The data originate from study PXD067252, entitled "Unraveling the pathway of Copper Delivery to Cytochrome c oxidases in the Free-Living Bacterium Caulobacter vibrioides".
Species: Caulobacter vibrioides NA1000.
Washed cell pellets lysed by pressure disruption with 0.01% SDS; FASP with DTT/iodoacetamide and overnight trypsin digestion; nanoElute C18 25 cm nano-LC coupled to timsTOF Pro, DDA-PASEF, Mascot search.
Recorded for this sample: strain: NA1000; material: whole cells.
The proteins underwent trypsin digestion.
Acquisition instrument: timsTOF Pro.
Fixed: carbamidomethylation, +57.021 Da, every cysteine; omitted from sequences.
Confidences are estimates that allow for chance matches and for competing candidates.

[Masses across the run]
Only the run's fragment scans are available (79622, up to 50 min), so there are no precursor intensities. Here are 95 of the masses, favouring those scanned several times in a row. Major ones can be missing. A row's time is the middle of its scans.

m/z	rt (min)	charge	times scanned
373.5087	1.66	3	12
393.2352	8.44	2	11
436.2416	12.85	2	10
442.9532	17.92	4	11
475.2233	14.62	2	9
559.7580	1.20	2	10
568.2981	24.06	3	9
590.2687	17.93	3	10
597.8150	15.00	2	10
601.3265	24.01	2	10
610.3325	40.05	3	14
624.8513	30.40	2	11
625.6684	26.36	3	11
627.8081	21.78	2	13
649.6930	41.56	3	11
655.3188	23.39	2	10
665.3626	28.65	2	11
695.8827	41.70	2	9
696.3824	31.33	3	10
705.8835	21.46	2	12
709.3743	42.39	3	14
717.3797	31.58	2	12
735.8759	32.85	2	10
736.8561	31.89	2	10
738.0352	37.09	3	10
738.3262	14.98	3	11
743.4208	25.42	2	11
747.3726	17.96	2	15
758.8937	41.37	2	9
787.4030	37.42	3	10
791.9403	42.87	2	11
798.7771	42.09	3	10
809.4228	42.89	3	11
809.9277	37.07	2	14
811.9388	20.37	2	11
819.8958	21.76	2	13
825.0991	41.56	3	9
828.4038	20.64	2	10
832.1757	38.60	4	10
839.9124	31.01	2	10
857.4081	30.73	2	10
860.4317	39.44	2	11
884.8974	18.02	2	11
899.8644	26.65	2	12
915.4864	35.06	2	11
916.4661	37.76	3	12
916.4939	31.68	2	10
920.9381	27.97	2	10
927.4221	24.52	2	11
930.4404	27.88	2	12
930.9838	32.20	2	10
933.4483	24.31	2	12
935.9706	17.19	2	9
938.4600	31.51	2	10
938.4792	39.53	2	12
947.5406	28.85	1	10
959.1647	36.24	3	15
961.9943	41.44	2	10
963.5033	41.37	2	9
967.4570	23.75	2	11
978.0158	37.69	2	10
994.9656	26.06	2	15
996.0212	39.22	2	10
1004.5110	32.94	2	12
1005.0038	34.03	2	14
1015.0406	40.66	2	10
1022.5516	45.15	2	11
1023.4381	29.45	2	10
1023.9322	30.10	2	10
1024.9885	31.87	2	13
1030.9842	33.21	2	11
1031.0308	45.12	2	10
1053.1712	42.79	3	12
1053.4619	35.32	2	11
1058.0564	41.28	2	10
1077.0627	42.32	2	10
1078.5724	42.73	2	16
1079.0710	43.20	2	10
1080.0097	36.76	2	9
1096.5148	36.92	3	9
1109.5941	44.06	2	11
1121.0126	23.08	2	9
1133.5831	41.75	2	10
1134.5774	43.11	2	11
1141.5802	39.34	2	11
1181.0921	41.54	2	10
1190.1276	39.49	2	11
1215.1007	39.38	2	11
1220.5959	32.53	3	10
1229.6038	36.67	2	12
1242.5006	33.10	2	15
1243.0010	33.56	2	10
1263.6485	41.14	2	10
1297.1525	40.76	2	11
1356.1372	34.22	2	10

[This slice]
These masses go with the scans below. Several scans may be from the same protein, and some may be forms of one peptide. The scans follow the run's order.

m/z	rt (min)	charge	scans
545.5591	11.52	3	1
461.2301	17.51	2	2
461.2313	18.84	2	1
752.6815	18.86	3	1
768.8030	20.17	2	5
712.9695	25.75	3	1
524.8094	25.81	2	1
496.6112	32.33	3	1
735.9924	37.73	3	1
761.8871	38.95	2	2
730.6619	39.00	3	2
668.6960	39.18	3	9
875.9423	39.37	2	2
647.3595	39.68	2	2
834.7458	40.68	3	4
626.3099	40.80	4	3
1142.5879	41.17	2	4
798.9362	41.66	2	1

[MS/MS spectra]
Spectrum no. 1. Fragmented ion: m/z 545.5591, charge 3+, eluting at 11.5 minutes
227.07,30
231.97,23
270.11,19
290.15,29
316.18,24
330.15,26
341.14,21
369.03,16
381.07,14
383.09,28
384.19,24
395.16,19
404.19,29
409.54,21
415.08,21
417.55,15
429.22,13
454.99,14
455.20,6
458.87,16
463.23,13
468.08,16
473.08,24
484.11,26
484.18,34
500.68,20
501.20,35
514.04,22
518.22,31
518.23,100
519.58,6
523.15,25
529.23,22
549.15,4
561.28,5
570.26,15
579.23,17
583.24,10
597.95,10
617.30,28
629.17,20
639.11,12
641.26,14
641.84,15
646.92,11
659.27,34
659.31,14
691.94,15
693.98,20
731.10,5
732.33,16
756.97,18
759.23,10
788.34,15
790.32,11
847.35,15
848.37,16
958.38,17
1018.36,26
Interpretation: RASGGDDEDDVNGGDR
Posterior probability: 99%
Protein: Ribonuclease E (rne, A0A0H3CAR6)
Fragment ions: 290.15 y2, 330.15 b7 2+, 404.19 y4, 429.22 b5, 500.68 b10-H2O 2+, 501.20 y5-NH3, 518.23 y5, 617.30 y6, 641.26 b7-H2O, 659.27 b7, 732.33 y7, 847.35 y8, 958.38 y9-H2O, 1018.36 b10

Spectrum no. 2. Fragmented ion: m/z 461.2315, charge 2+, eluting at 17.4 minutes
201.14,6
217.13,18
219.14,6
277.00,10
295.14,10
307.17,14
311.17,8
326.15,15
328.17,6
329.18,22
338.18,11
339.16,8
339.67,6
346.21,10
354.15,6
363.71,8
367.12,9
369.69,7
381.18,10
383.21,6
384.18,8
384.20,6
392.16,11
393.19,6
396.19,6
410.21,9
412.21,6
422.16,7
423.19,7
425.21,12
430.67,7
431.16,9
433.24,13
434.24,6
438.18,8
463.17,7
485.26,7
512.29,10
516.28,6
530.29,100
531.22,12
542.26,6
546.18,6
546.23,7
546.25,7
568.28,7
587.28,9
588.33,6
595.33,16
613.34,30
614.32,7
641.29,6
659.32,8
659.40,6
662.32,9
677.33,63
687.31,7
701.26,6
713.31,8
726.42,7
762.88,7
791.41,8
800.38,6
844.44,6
Interpretation: MLM(+15.99)PSQAK
Posterior probability: 98%
Protein: Ribonuclease E (rne, A0A0H3CAR6)
Fragment ions: 217.13 a2, 328.17 b3-CH4SO, 329.18 y3-NH3, 346.21 y3, 384.18 internal-PSQA, 392.16 b3, 433.24 y4, 512.29 y5-H2O, 530.29 y5, 659.32 y6-H2O, 677.33 y6

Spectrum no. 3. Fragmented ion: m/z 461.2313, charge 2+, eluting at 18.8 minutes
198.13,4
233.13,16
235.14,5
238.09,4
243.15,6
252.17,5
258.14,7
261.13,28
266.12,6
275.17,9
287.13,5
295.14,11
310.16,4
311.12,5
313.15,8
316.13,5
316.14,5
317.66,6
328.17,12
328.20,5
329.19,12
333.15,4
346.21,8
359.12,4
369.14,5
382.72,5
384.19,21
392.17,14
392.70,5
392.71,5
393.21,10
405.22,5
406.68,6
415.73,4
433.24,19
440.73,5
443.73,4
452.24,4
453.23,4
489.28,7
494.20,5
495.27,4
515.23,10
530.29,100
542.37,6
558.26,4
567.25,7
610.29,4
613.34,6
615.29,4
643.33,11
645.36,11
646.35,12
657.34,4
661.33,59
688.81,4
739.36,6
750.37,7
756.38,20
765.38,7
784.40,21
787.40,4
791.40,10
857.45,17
Same precursor as scan 2. A modification may sit on another residue here, which would move the fragments between the two sites. Recurring here: that scan's b3, y3, y4 and y5.
Interpretation: M(+15.99)LMPSQAK
Posterior probability: 99%
Protein: Ribonuclease E (rne, A0A0H3CAR6)
Fragment ions: 233.13 a2, 261.13 b2, 287.13 internal-SQA, 295.14 internal-PSQ-H2O, 313.15 internal-PSQ, 328.17 b3-CH4SO, 328.20 y3-H2O, 329.19 y3-NH3, 346.21 y3, 384.19 internal-PSQA, 392.17 b3, 433.24 y4, 530.29 y5, 643.33 y6-H2O, 661.33 y6

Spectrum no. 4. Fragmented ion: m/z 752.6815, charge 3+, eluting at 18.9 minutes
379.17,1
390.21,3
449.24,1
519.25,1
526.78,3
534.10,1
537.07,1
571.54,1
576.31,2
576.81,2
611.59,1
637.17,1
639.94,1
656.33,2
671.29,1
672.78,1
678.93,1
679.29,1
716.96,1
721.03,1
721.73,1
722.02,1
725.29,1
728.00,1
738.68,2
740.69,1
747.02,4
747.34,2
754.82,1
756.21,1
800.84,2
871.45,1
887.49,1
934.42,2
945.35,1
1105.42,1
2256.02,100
Interpretation: RTGVLEGTTHVCEHCEGTGR
Posterior probability: 90%
Protein: Ribonuclease E (rne, A0A0H3CAR6)
Fragment ions: 390.21 y4, 449.24 b9-H2O 2+, 519.25 y5, 526.78 b10 2+, 576.31 b11 2+, 576.81 b11 2+ isotope, 656.33 b12 2+, 671.29 y11 2+, 679.29 y6, 747.02 precursor-NH3 3+, 800.84 y14 2+, 1105.42 y9, 2256.02 precursor

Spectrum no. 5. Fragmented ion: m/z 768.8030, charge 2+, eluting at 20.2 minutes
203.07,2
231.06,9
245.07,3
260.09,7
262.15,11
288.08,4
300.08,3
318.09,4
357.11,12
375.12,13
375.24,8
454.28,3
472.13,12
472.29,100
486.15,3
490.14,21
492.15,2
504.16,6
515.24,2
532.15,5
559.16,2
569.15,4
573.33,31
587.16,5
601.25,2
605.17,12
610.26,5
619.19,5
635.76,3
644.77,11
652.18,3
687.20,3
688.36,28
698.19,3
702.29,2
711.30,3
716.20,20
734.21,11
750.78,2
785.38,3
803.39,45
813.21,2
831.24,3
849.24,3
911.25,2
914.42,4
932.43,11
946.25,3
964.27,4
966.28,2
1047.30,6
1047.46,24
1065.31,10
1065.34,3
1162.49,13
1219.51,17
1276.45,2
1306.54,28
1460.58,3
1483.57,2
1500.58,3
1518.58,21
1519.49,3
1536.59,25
Interpretation: DDSGDDEDDTPISR
Posterior probability: 99%
Protein: Ribonuclease E (rne, A0A0H3CAR6)
Fragment ions: 203.07 a2, 231.06 b2, 245.07 internal-DE, 260.09 internal-DSG, 262.15 y2, 288.08 internal-GDD, 300.08 b3-H2O, 318.09 b3, 357.11 b4-H2O, 375.12 b4, 375.24 y3, 454.28 y4-H2O, 472.13 b5-H2O, 472.29 y4, 490.14 b5, 573.33 y5, 587.16 b6-H2O, 601.25 y11-H2O 2+, 605.17 b6, 610.26 y11 2+, 644.77 y12-H2O 2+, 688.36 y6, 702.29 y13-H2O 2+, 716.20 b7-H2O, 734.21 b7, 785.38 y7-H2O, 803.39 y7, 849.24 b8, 914.42 y8-H2O, 932.43 y8, 946.25 b9-H2O, 964.27 b9, 1047.30 b10-H2O, 1047.46 y9, 1065.31 b10, 1162.49 y10, 1219.51 y11, 1306.54 y12, 1536.59 precursor

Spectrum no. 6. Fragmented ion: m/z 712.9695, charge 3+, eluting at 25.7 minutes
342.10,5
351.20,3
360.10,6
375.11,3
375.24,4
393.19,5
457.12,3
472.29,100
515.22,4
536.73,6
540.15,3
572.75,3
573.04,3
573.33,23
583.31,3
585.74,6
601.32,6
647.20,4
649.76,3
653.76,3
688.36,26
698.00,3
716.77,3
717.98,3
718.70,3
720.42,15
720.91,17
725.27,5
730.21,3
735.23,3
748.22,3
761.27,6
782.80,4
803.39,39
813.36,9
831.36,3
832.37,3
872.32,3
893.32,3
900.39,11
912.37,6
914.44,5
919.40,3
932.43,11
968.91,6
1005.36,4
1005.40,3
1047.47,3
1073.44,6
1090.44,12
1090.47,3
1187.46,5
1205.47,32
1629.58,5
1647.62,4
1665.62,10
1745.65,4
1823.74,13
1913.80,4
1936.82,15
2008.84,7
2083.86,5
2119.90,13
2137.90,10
Compared with scan 5, the neutral mass is about 600.30 Da heavier. The peaks in common include scan 5's y3, y4, y5, y6, y7, y8 and y9. Moved by the same mass: that scan's b2 to 831.36 (b7 here), b5 to 1090.44 (b10 here), b6 to 1205.47 (b11 here), b10 to 1665.62 (b15 here).
Interpretation: EALMRDDSGDDEDDTPISR
Posterior probability: 99%
Protein: Ribonuclease E (rne, A0A0H3CAR6)
Fragment ions: 375.11 internal-DDSG, 375.24 y3, 393.19 y7-H2O 2+, 472.29 y4, 515.22 y9-H2O 2+, 536.73 b10-H2O 2+, 572.75 y10-H2O 2+, 573.33 y5, 583.31 b5-H2O, 601.32 b5, 653.76 y12 2+, 688.36 y6, 716.77 b13-NH3 2+, 725.27 b13 2+, 782.80 b14 2+, 803.39 y7, 813.36 b7-H2O, 831.36 b7, 832.37 b7 isotope, 900.39 b8-H2O, 912.37 y16 2+, 914.44 y8-H2O, 932.43 y8, 968.91 y17 2+, 1047.47 y9, 1090.44 b10, 1187.46 b11-H2O, 1205.47 b11, 1647.62 b15-H2O, 1665.62 b15, 1745.65 b16-NH3, 1823.74 y16, 1936.82 y17

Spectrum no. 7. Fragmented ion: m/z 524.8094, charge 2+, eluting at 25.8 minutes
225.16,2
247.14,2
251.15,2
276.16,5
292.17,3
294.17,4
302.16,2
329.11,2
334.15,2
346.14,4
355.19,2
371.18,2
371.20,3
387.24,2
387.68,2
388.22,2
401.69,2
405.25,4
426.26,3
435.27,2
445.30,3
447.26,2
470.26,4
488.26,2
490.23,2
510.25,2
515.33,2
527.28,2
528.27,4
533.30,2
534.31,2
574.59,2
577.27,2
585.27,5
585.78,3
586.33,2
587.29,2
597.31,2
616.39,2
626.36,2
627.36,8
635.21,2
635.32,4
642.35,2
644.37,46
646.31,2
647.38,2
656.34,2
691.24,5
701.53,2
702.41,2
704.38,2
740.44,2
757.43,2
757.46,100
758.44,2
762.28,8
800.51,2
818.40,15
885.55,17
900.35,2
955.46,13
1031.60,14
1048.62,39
Interpretation: YKIQEVIR
Posterior probability: 98%
Protein: Ribonuclease E (rne, A0A0H3CAR6)
Fragment ions: 292.17 b2, 387.24 b3-H2O, 388.22 b3-NH3, 405.25 b3, 470.26 internal-IQEV, 533.30 b4, 626.36 y5-H2O, 644.37 y5, 740.44 y6-NH3, 757.46 y6, 885.55 y7, 1048.62 precursor

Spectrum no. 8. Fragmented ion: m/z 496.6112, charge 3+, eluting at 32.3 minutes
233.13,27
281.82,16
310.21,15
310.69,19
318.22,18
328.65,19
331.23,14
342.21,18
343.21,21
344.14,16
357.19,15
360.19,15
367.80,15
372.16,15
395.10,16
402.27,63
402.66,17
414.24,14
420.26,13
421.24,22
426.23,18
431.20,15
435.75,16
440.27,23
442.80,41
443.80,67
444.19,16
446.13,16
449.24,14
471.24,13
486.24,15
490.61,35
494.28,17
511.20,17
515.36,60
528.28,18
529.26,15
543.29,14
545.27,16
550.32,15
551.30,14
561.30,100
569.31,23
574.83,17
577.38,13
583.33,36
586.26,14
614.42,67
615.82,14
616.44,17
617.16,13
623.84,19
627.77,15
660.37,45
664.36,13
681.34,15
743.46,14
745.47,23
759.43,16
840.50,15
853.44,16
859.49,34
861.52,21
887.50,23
Interpretation: QIM(+15.99)LVQVVKEER
Posterior probability: 90%
Protein: Ribonuclease E (rne, A0A0H3CAR6)
Fragment ions: 372.16 b3-NH3, 490.61 precursor-H2O 3+, 543.29 y4-H2O, 561.30 y4, 583.33 b5-H2O, 623.84 y10 2+, 660.37 y5, 759.43 y6, 887.50 y7

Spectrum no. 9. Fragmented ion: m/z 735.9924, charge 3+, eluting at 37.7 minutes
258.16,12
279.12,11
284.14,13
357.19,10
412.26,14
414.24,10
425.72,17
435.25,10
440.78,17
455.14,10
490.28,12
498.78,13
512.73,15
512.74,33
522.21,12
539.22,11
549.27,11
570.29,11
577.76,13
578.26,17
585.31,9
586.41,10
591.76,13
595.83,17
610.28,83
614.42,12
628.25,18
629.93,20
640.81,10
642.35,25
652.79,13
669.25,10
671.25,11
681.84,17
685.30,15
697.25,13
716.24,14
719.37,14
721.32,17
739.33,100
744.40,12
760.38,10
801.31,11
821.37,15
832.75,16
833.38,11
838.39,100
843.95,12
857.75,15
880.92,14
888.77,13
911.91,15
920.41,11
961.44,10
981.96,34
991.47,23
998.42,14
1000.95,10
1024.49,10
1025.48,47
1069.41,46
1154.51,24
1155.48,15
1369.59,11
Interpretation: DM(+15.99)YDKDLDGIWVEGDAGYK
Posterior probability: 90%
Protein: Ribonuclease E (rne, A0A0H3CAR6)
Fragment ions: 357.19 internal-GIW, 512.74 y9 2+, 591.76 b10 2+, 610.28 y6, 669.25 b5, 721.32 y7-H2O, 739.33 y7, 821.37 y8-NH3, 838.39 y8, 1024.49 y9, 1069.41 b9

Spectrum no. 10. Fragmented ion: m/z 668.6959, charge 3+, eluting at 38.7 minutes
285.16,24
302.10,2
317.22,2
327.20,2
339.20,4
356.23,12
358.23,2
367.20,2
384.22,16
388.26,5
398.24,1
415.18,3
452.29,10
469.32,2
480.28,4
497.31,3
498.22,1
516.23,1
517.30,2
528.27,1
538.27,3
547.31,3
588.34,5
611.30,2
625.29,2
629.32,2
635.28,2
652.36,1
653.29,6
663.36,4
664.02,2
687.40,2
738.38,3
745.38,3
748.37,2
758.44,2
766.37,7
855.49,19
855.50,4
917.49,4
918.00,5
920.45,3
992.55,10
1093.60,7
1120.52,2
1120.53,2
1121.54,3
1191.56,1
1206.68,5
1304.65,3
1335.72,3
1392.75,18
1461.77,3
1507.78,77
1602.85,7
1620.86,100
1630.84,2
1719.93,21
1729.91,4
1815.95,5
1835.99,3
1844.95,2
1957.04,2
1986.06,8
Interpretation: unassigned
Seems to contain ions of: GLNVLNGELTHPAVAEALGK/3 at m/z 668.37, with 285.16 b3, 317.22 y3, 384.22 b4, 388.26 y4, 497.31 b5, 517.30 y5, 588.34 y6, 687.40 y7, 758.44 y8, 855.49 y9, 992.55 y10, 1093.60 y11, 1206.68 y12, 1335.72 y13, 1392.75 y14

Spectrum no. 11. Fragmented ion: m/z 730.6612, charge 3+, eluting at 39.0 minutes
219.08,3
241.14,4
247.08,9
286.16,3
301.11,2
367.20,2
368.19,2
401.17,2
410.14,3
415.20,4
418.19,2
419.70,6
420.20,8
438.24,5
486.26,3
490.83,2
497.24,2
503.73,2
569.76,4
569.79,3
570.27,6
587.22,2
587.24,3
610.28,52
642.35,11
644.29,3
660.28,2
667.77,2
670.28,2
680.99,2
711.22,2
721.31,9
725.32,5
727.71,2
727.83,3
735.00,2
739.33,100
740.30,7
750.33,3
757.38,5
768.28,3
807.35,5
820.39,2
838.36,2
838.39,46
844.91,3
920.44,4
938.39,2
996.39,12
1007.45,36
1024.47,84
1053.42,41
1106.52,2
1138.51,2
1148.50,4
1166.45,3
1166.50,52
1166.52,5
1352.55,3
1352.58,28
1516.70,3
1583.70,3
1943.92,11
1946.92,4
Relative to scan 9, the neutral mass is about 15.99 Da lighter. Recurring here: scan 9's y6, y7, y8 and y9. Moved by the same mass: that scan's b9 to 1053.42.
Interpretation: DMYDKDLDGIWVEGDAGYK
Posterior probability: 99%
Protein: Ribonuclease E (rne, A0A0H3CAR6)
Fragment ions: 219.08 a2, 247.08 b2, 286.16 internal-WV, 301.11 internal-GDAG, 367.20 y3, 401.17 internal-DLDG, 410.14 b3, 415.20 internal-WVE, 419.70 y8 2+, 438.24 y4, 503.73 y9-H2O 2+, 610.28 y6, 721.31 y7-H2O, 739.33 y7, 768.28 b6, 820.39 y8-H2O, 838.39 y8, 996.39 b8, 1007.45 y9-NH3, 1024.47 y9, 1053.42 b9, 1138.51 a10, 1148.50 b10-H2O, 1166.50 b10, 1352.58 b11, 1943.92 y17

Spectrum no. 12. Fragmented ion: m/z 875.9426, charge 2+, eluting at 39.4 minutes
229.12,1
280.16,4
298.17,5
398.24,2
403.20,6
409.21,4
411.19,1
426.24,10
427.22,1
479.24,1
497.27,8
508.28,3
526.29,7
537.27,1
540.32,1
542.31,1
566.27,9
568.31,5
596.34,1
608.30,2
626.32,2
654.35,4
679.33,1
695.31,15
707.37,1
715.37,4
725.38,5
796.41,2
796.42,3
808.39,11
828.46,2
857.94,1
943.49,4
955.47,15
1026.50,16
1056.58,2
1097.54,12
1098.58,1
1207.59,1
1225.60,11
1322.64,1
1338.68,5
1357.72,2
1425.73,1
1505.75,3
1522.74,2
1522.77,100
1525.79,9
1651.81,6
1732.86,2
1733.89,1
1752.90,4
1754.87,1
Interpretation: VEPSLQAAFIEYGGNR
Posterior probability: 99%
Protein: Ribonuclease E (rne, A0A0H3CAR6)
Fragment ions: 229.12 b2, 298.17 a3, 403.20 y4, 426.24 internal-PSLQ, 427.22 internal-EPSL, 497.27 internal-PSLQA, 508.28 b5-H2O, 526.29 b5, 566.27 y5, 568.31 internal-PSLQAA, 654.35 b6, 695.31 y6, 707.37 b7-H2O, 725.38 b7, 796.42 b8, 808.39 y7, 943.49 b9, 955.47 y8, 1026.50 y9, 1056.58 b10, 1097.54 y10, 1207.59 y11-H2O, 1225.60 y11, 1338.68 y12, 1425.73 y13, 1505.75 y14-NH3, 1522.77 y14, 1651.81 y15

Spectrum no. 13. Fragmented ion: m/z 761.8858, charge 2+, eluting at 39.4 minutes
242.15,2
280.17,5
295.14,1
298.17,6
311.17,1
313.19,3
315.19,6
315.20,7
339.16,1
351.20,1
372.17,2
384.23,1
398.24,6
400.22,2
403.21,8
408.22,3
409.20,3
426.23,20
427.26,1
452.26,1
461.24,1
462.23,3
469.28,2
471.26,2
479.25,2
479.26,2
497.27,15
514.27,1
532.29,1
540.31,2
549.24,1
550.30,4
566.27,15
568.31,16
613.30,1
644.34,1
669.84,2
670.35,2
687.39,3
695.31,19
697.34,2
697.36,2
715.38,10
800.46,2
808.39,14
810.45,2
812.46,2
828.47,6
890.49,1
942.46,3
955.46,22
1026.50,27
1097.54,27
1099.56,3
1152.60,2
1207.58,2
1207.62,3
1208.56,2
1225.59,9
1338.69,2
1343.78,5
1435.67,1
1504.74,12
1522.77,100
Compared with scan 12, the neutral mass is about 228.11 Da lighter. Shared peaks include scan 12's y5, y6, y7, y8, y9, y10, y11 and y12. Moved by the same mass: that scan's b5 to 298.17 (b3 here), b6 to 426.23 (b4 here), b7 to 497.27 (b5 here), b8 to 568.31 (b6 here), b9 to 715.38 (b7 here).
Interpretation: PSLQAAFIEYGGNR
Posterior probability: 99%
Protein: Ribonuclease E (rne, A0A0H3CAR6)
Fragment ions: 242.15 internal-LQ, 280.17 b3-H2O, 298.17 b3, 313.19 internal-LQA, 384.23 internal-LQAA, 398.24 a4, 400.22 internal-SLQA, 403.21 y4, 408.22 b4-H2O, 426.23 b4, 461.24 internal-AFIE, 469.28 a5, 479.26 b5-H2O, 497.27 b5, 540.31 a6, 549.24 y5-NH3, 550.30 b6-H2O, 566.27 y5, 568.31 b6, 613.30 y11 2+, 669.84 y12 2+, 670.35 y12 2+ isotope, 687.39 a7, 695.31 y6, 697.36 b7-H2O, 715.38 b7, 800.46 a8, 808.39 y7, 810.45 b8-H2O, 828.47 b8, 955.46 y8, 1026.50 y9, 1097.54 y10, 1207.58 y11-H2O, 1208.56 y11-NH3, 1225.59 y11, 1338.69 y12, 1522.77 precursor

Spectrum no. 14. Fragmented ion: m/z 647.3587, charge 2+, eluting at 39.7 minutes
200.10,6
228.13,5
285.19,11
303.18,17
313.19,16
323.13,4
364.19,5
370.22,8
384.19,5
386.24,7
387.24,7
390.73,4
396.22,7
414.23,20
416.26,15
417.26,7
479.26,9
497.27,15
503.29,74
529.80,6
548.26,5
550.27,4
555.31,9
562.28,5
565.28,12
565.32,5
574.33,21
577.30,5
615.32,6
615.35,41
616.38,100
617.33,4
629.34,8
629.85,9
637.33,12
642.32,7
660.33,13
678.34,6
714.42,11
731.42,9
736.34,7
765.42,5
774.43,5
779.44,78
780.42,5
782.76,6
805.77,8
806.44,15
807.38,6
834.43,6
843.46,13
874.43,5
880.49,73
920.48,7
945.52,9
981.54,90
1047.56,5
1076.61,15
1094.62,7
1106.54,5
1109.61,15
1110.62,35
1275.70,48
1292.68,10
Interpretation: GAALTTYLSLAGR
Posterior probability: 99%
Protein: Ribonuclease E (rne, A0A0H3CAR6)
Fragment ions: 200.10 b3, 285.19 a4, 303.18 y3, 313.19 b4, 364.19 internal-YLS, 386.24 a5, 396.22 b5-H2O, 414.23 b5, 416.26 y4, 497.27 b6-H2O, 503.29 y5, 574.33 y11-H2O 2+, 616.38 y6, 660.33 b7-H2O, 678.34 b7, 779.44 y7, 880.49 y8, 981.54 y9, 1076.61 y10-H2O, 1094.62 y10

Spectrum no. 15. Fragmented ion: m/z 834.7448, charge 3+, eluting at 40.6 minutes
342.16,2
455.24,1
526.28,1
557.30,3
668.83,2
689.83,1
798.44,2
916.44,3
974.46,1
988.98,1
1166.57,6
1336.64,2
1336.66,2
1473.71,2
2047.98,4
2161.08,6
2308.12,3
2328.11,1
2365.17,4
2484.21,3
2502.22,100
Interpretation: HGFLAFNEIHPDYYQIPVADR
Posterior probability: 99%
Protein: Ribonuclease E (rne, A0A0H3CAR6)
Fragment ions: 342.16 b3, 455.24 b4, 526.28 b5, 557.30 y5, 668.83 y11 2+, 689.83 b12 2+, 798.44 y7, 916.44 b8, 988.98 y16 2+, 1166.57 b10, 1336.66 y11, 1473.71 y12, 2047.98 y17, 2161.08 y18, 2308.12 y19, 2328.11 b20, 2365.17 y20, 2502.22 precursor

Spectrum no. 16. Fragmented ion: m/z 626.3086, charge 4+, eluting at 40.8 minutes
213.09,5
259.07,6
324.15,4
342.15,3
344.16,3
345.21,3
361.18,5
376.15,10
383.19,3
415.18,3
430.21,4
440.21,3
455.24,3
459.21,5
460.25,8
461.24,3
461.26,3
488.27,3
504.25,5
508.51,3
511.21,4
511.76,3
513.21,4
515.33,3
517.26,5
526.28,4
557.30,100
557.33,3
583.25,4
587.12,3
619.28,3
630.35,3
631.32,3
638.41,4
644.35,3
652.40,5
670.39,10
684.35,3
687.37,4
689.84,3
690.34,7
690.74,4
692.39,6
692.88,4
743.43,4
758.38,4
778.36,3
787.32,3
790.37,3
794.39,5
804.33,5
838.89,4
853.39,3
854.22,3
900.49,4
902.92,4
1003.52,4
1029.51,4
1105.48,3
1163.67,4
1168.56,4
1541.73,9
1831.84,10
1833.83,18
Same neutral mass as scan 15, in a different charge state and at about the same time. Recurring here: scan 15's b3, b4, b5, b12 2+ and y5.
Interpretation: HGFLAFNEIHPDYYQIPVADR
Posterior probability: 99%
Protein: Ribonuclease E (rne, A0A0H3CAR6)
Fragment ions: 213.09 internal-PD, 324.15 b3-H2O, 342.15 b3, 344.16 y3-NH3, 361.18 y3, 383.19 internal-PVAD, 455.24 b4, 460.25 y4, 504.25 internal-FNEI, 513.21 internal-HPDY, 526.28 b5, 557.30 y5, 670.39 y6, 689.84 b12 2+, 1029.51 b9, 1541.73 b13

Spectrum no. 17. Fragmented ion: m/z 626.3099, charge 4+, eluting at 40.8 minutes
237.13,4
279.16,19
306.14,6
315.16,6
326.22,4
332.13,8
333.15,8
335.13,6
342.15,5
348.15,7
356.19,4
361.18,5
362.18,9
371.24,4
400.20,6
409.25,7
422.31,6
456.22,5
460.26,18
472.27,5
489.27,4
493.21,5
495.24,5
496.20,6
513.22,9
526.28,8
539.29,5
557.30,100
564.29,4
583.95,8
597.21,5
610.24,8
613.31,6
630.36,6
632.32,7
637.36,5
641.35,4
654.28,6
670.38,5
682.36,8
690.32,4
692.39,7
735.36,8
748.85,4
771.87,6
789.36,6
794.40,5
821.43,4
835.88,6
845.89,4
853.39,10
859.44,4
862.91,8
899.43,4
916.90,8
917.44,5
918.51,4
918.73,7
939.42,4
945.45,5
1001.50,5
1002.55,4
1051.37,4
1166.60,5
The same neutral mass as scan 15, at another charge and at about the same time. Shared peaks include that scan's b3, b5, b10 and y5.
Interpretation: HGFLAFNEIHPDYYQIPVADR
Posterior probability: 90%
Protein: Ribonuclease E (rne, A0A0H3CAR6)
Fragment ions: 279.16 y5 2+, 333.15 internal-AFN, 342.15 b3, 361.18 y3, 460.26 y4, 526.28 b5, 539.29 y5-H2O, 557.30 y5, 632.32 b11 2+, 670.38 y6, 1166.60 b10

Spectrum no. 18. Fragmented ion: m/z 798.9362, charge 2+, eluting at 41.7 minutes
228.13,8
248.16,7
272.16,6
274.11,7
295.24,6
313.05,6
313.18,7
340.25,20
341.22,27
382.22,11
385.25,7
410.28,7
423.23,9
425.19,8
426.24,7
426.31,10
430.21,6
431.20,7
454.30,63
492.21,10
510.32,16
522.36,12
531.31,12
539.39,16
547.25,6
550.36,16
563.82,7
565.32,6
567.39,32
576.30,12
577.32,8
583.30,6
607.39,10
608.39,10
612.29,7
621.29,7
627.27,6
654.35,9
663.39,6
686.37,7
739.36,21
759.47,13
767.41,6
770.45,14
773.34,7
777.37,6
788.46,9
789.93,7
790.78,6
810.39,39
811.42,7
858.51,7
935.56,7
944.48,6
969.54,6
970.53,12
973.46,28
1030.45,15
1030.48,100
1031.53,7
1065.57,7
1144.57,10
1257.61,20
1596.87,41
Interpretation: LLLNLGYAYEQATK
Posterior probability: 99%
Protein: Enantioselective peptide amidase (CCNA_02558, A0A0H3C9E2)
Fragment ions: 248.16 y2, 340.25 b3, 341.22 internal-LLN, 454.30 b4, 492.21 internal-AYEQ, 539.39 a5, 550.36 b5-NH3, 567.39 b5, 576.30 y5, 607.39 b6-NH3, 739.36 y6, 770.45 b7-NH3, 789.93 precursor-H2O 2+, 810.39 y7, 858.51 b8, 973.46 y8, 1030.48 y9, 1257.61 y11, 1596.87 precursor

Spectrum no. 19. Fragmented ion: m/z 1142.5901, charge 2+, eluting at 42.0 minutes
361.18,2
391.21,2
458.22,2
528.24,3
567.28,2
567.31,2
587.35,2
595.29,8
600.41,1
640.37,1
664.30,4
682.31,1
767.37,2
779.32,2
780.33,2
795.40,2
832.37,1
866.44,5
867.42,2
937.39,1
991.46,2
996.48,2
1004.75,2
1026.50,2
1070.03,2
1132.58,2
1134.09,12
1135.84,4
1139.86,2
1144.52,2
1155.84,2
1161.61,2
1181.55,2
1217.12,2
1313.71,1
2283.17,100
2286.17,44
Interpretation: ENTLHSIAPALIYEEEDLVK
Posterior probability: 90%
Protein: Ribonuclease E (rne, A0A0H3CAR6)
Fragment ions: 458.22 b4, 595.29 b5, 664.30 b6-H2O, 682.31 b6, 795.40 b7, 866.44 b8, 1134.09 precursor-NH3 2+

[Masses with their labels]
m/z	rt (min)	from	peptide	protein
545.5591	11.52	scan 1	RASGGDDEDDVNGGDR	rne
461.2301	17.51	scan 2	MLM(+15.99)PSQAK	rne
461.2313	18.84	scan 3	M(+15.99)LMPSQAK	rne
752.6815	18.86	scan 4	RTGVLEGTTHVCEHCEGTGR	rne
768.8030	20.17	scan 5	DDSGDDEDDTPISR	rne
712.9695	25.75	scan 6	EALMRDDSGDDEDDTPISR	rne
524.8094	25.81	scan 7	YKIQEVIR	rne
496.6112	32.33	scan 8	QIM(+15.99)LVQVVKEER	rne
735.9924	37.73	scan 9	DM(+15.99)YDKDLDGIWVEGDAGYK	rne
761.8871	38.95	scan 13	PSLQAAFIEYGGNR	rne
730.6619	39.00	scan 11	DMYDKDLDGIWVEGDAGYK	rne
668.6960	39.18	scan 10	unknown	-
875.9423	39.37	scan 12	VEPSLQAAFIEYGGNR	rne
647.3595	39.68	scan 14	GAALTTYLSLAGR	rne
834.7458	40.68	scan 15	HGFLAFNEIHPDYYQIPVADR	rne
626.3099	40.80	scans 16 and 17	HGFLAFNEIHPDYYQIPVADR	rne
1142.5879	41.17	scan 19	ENTLHSIAPALIYEEEDLVK	rne
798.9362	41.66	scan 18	LLLNLGYAYEQATK	Enantioselective peptide amidase (A0A0H3C9E2)

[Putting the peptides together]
- Scans 1, 2, 3, 4, 5, 6, 7, 8, 9, 11, 12, 13, 14, 15, 16, 17 and 19: 13 peptides of Ribonuclease E (rne, A0A0H3CAR6). These scans cover residues 50-121, 145-152, 155-166, 170-182, 254-273, 278-296, 304-311 and 450-469 of its 898 residues.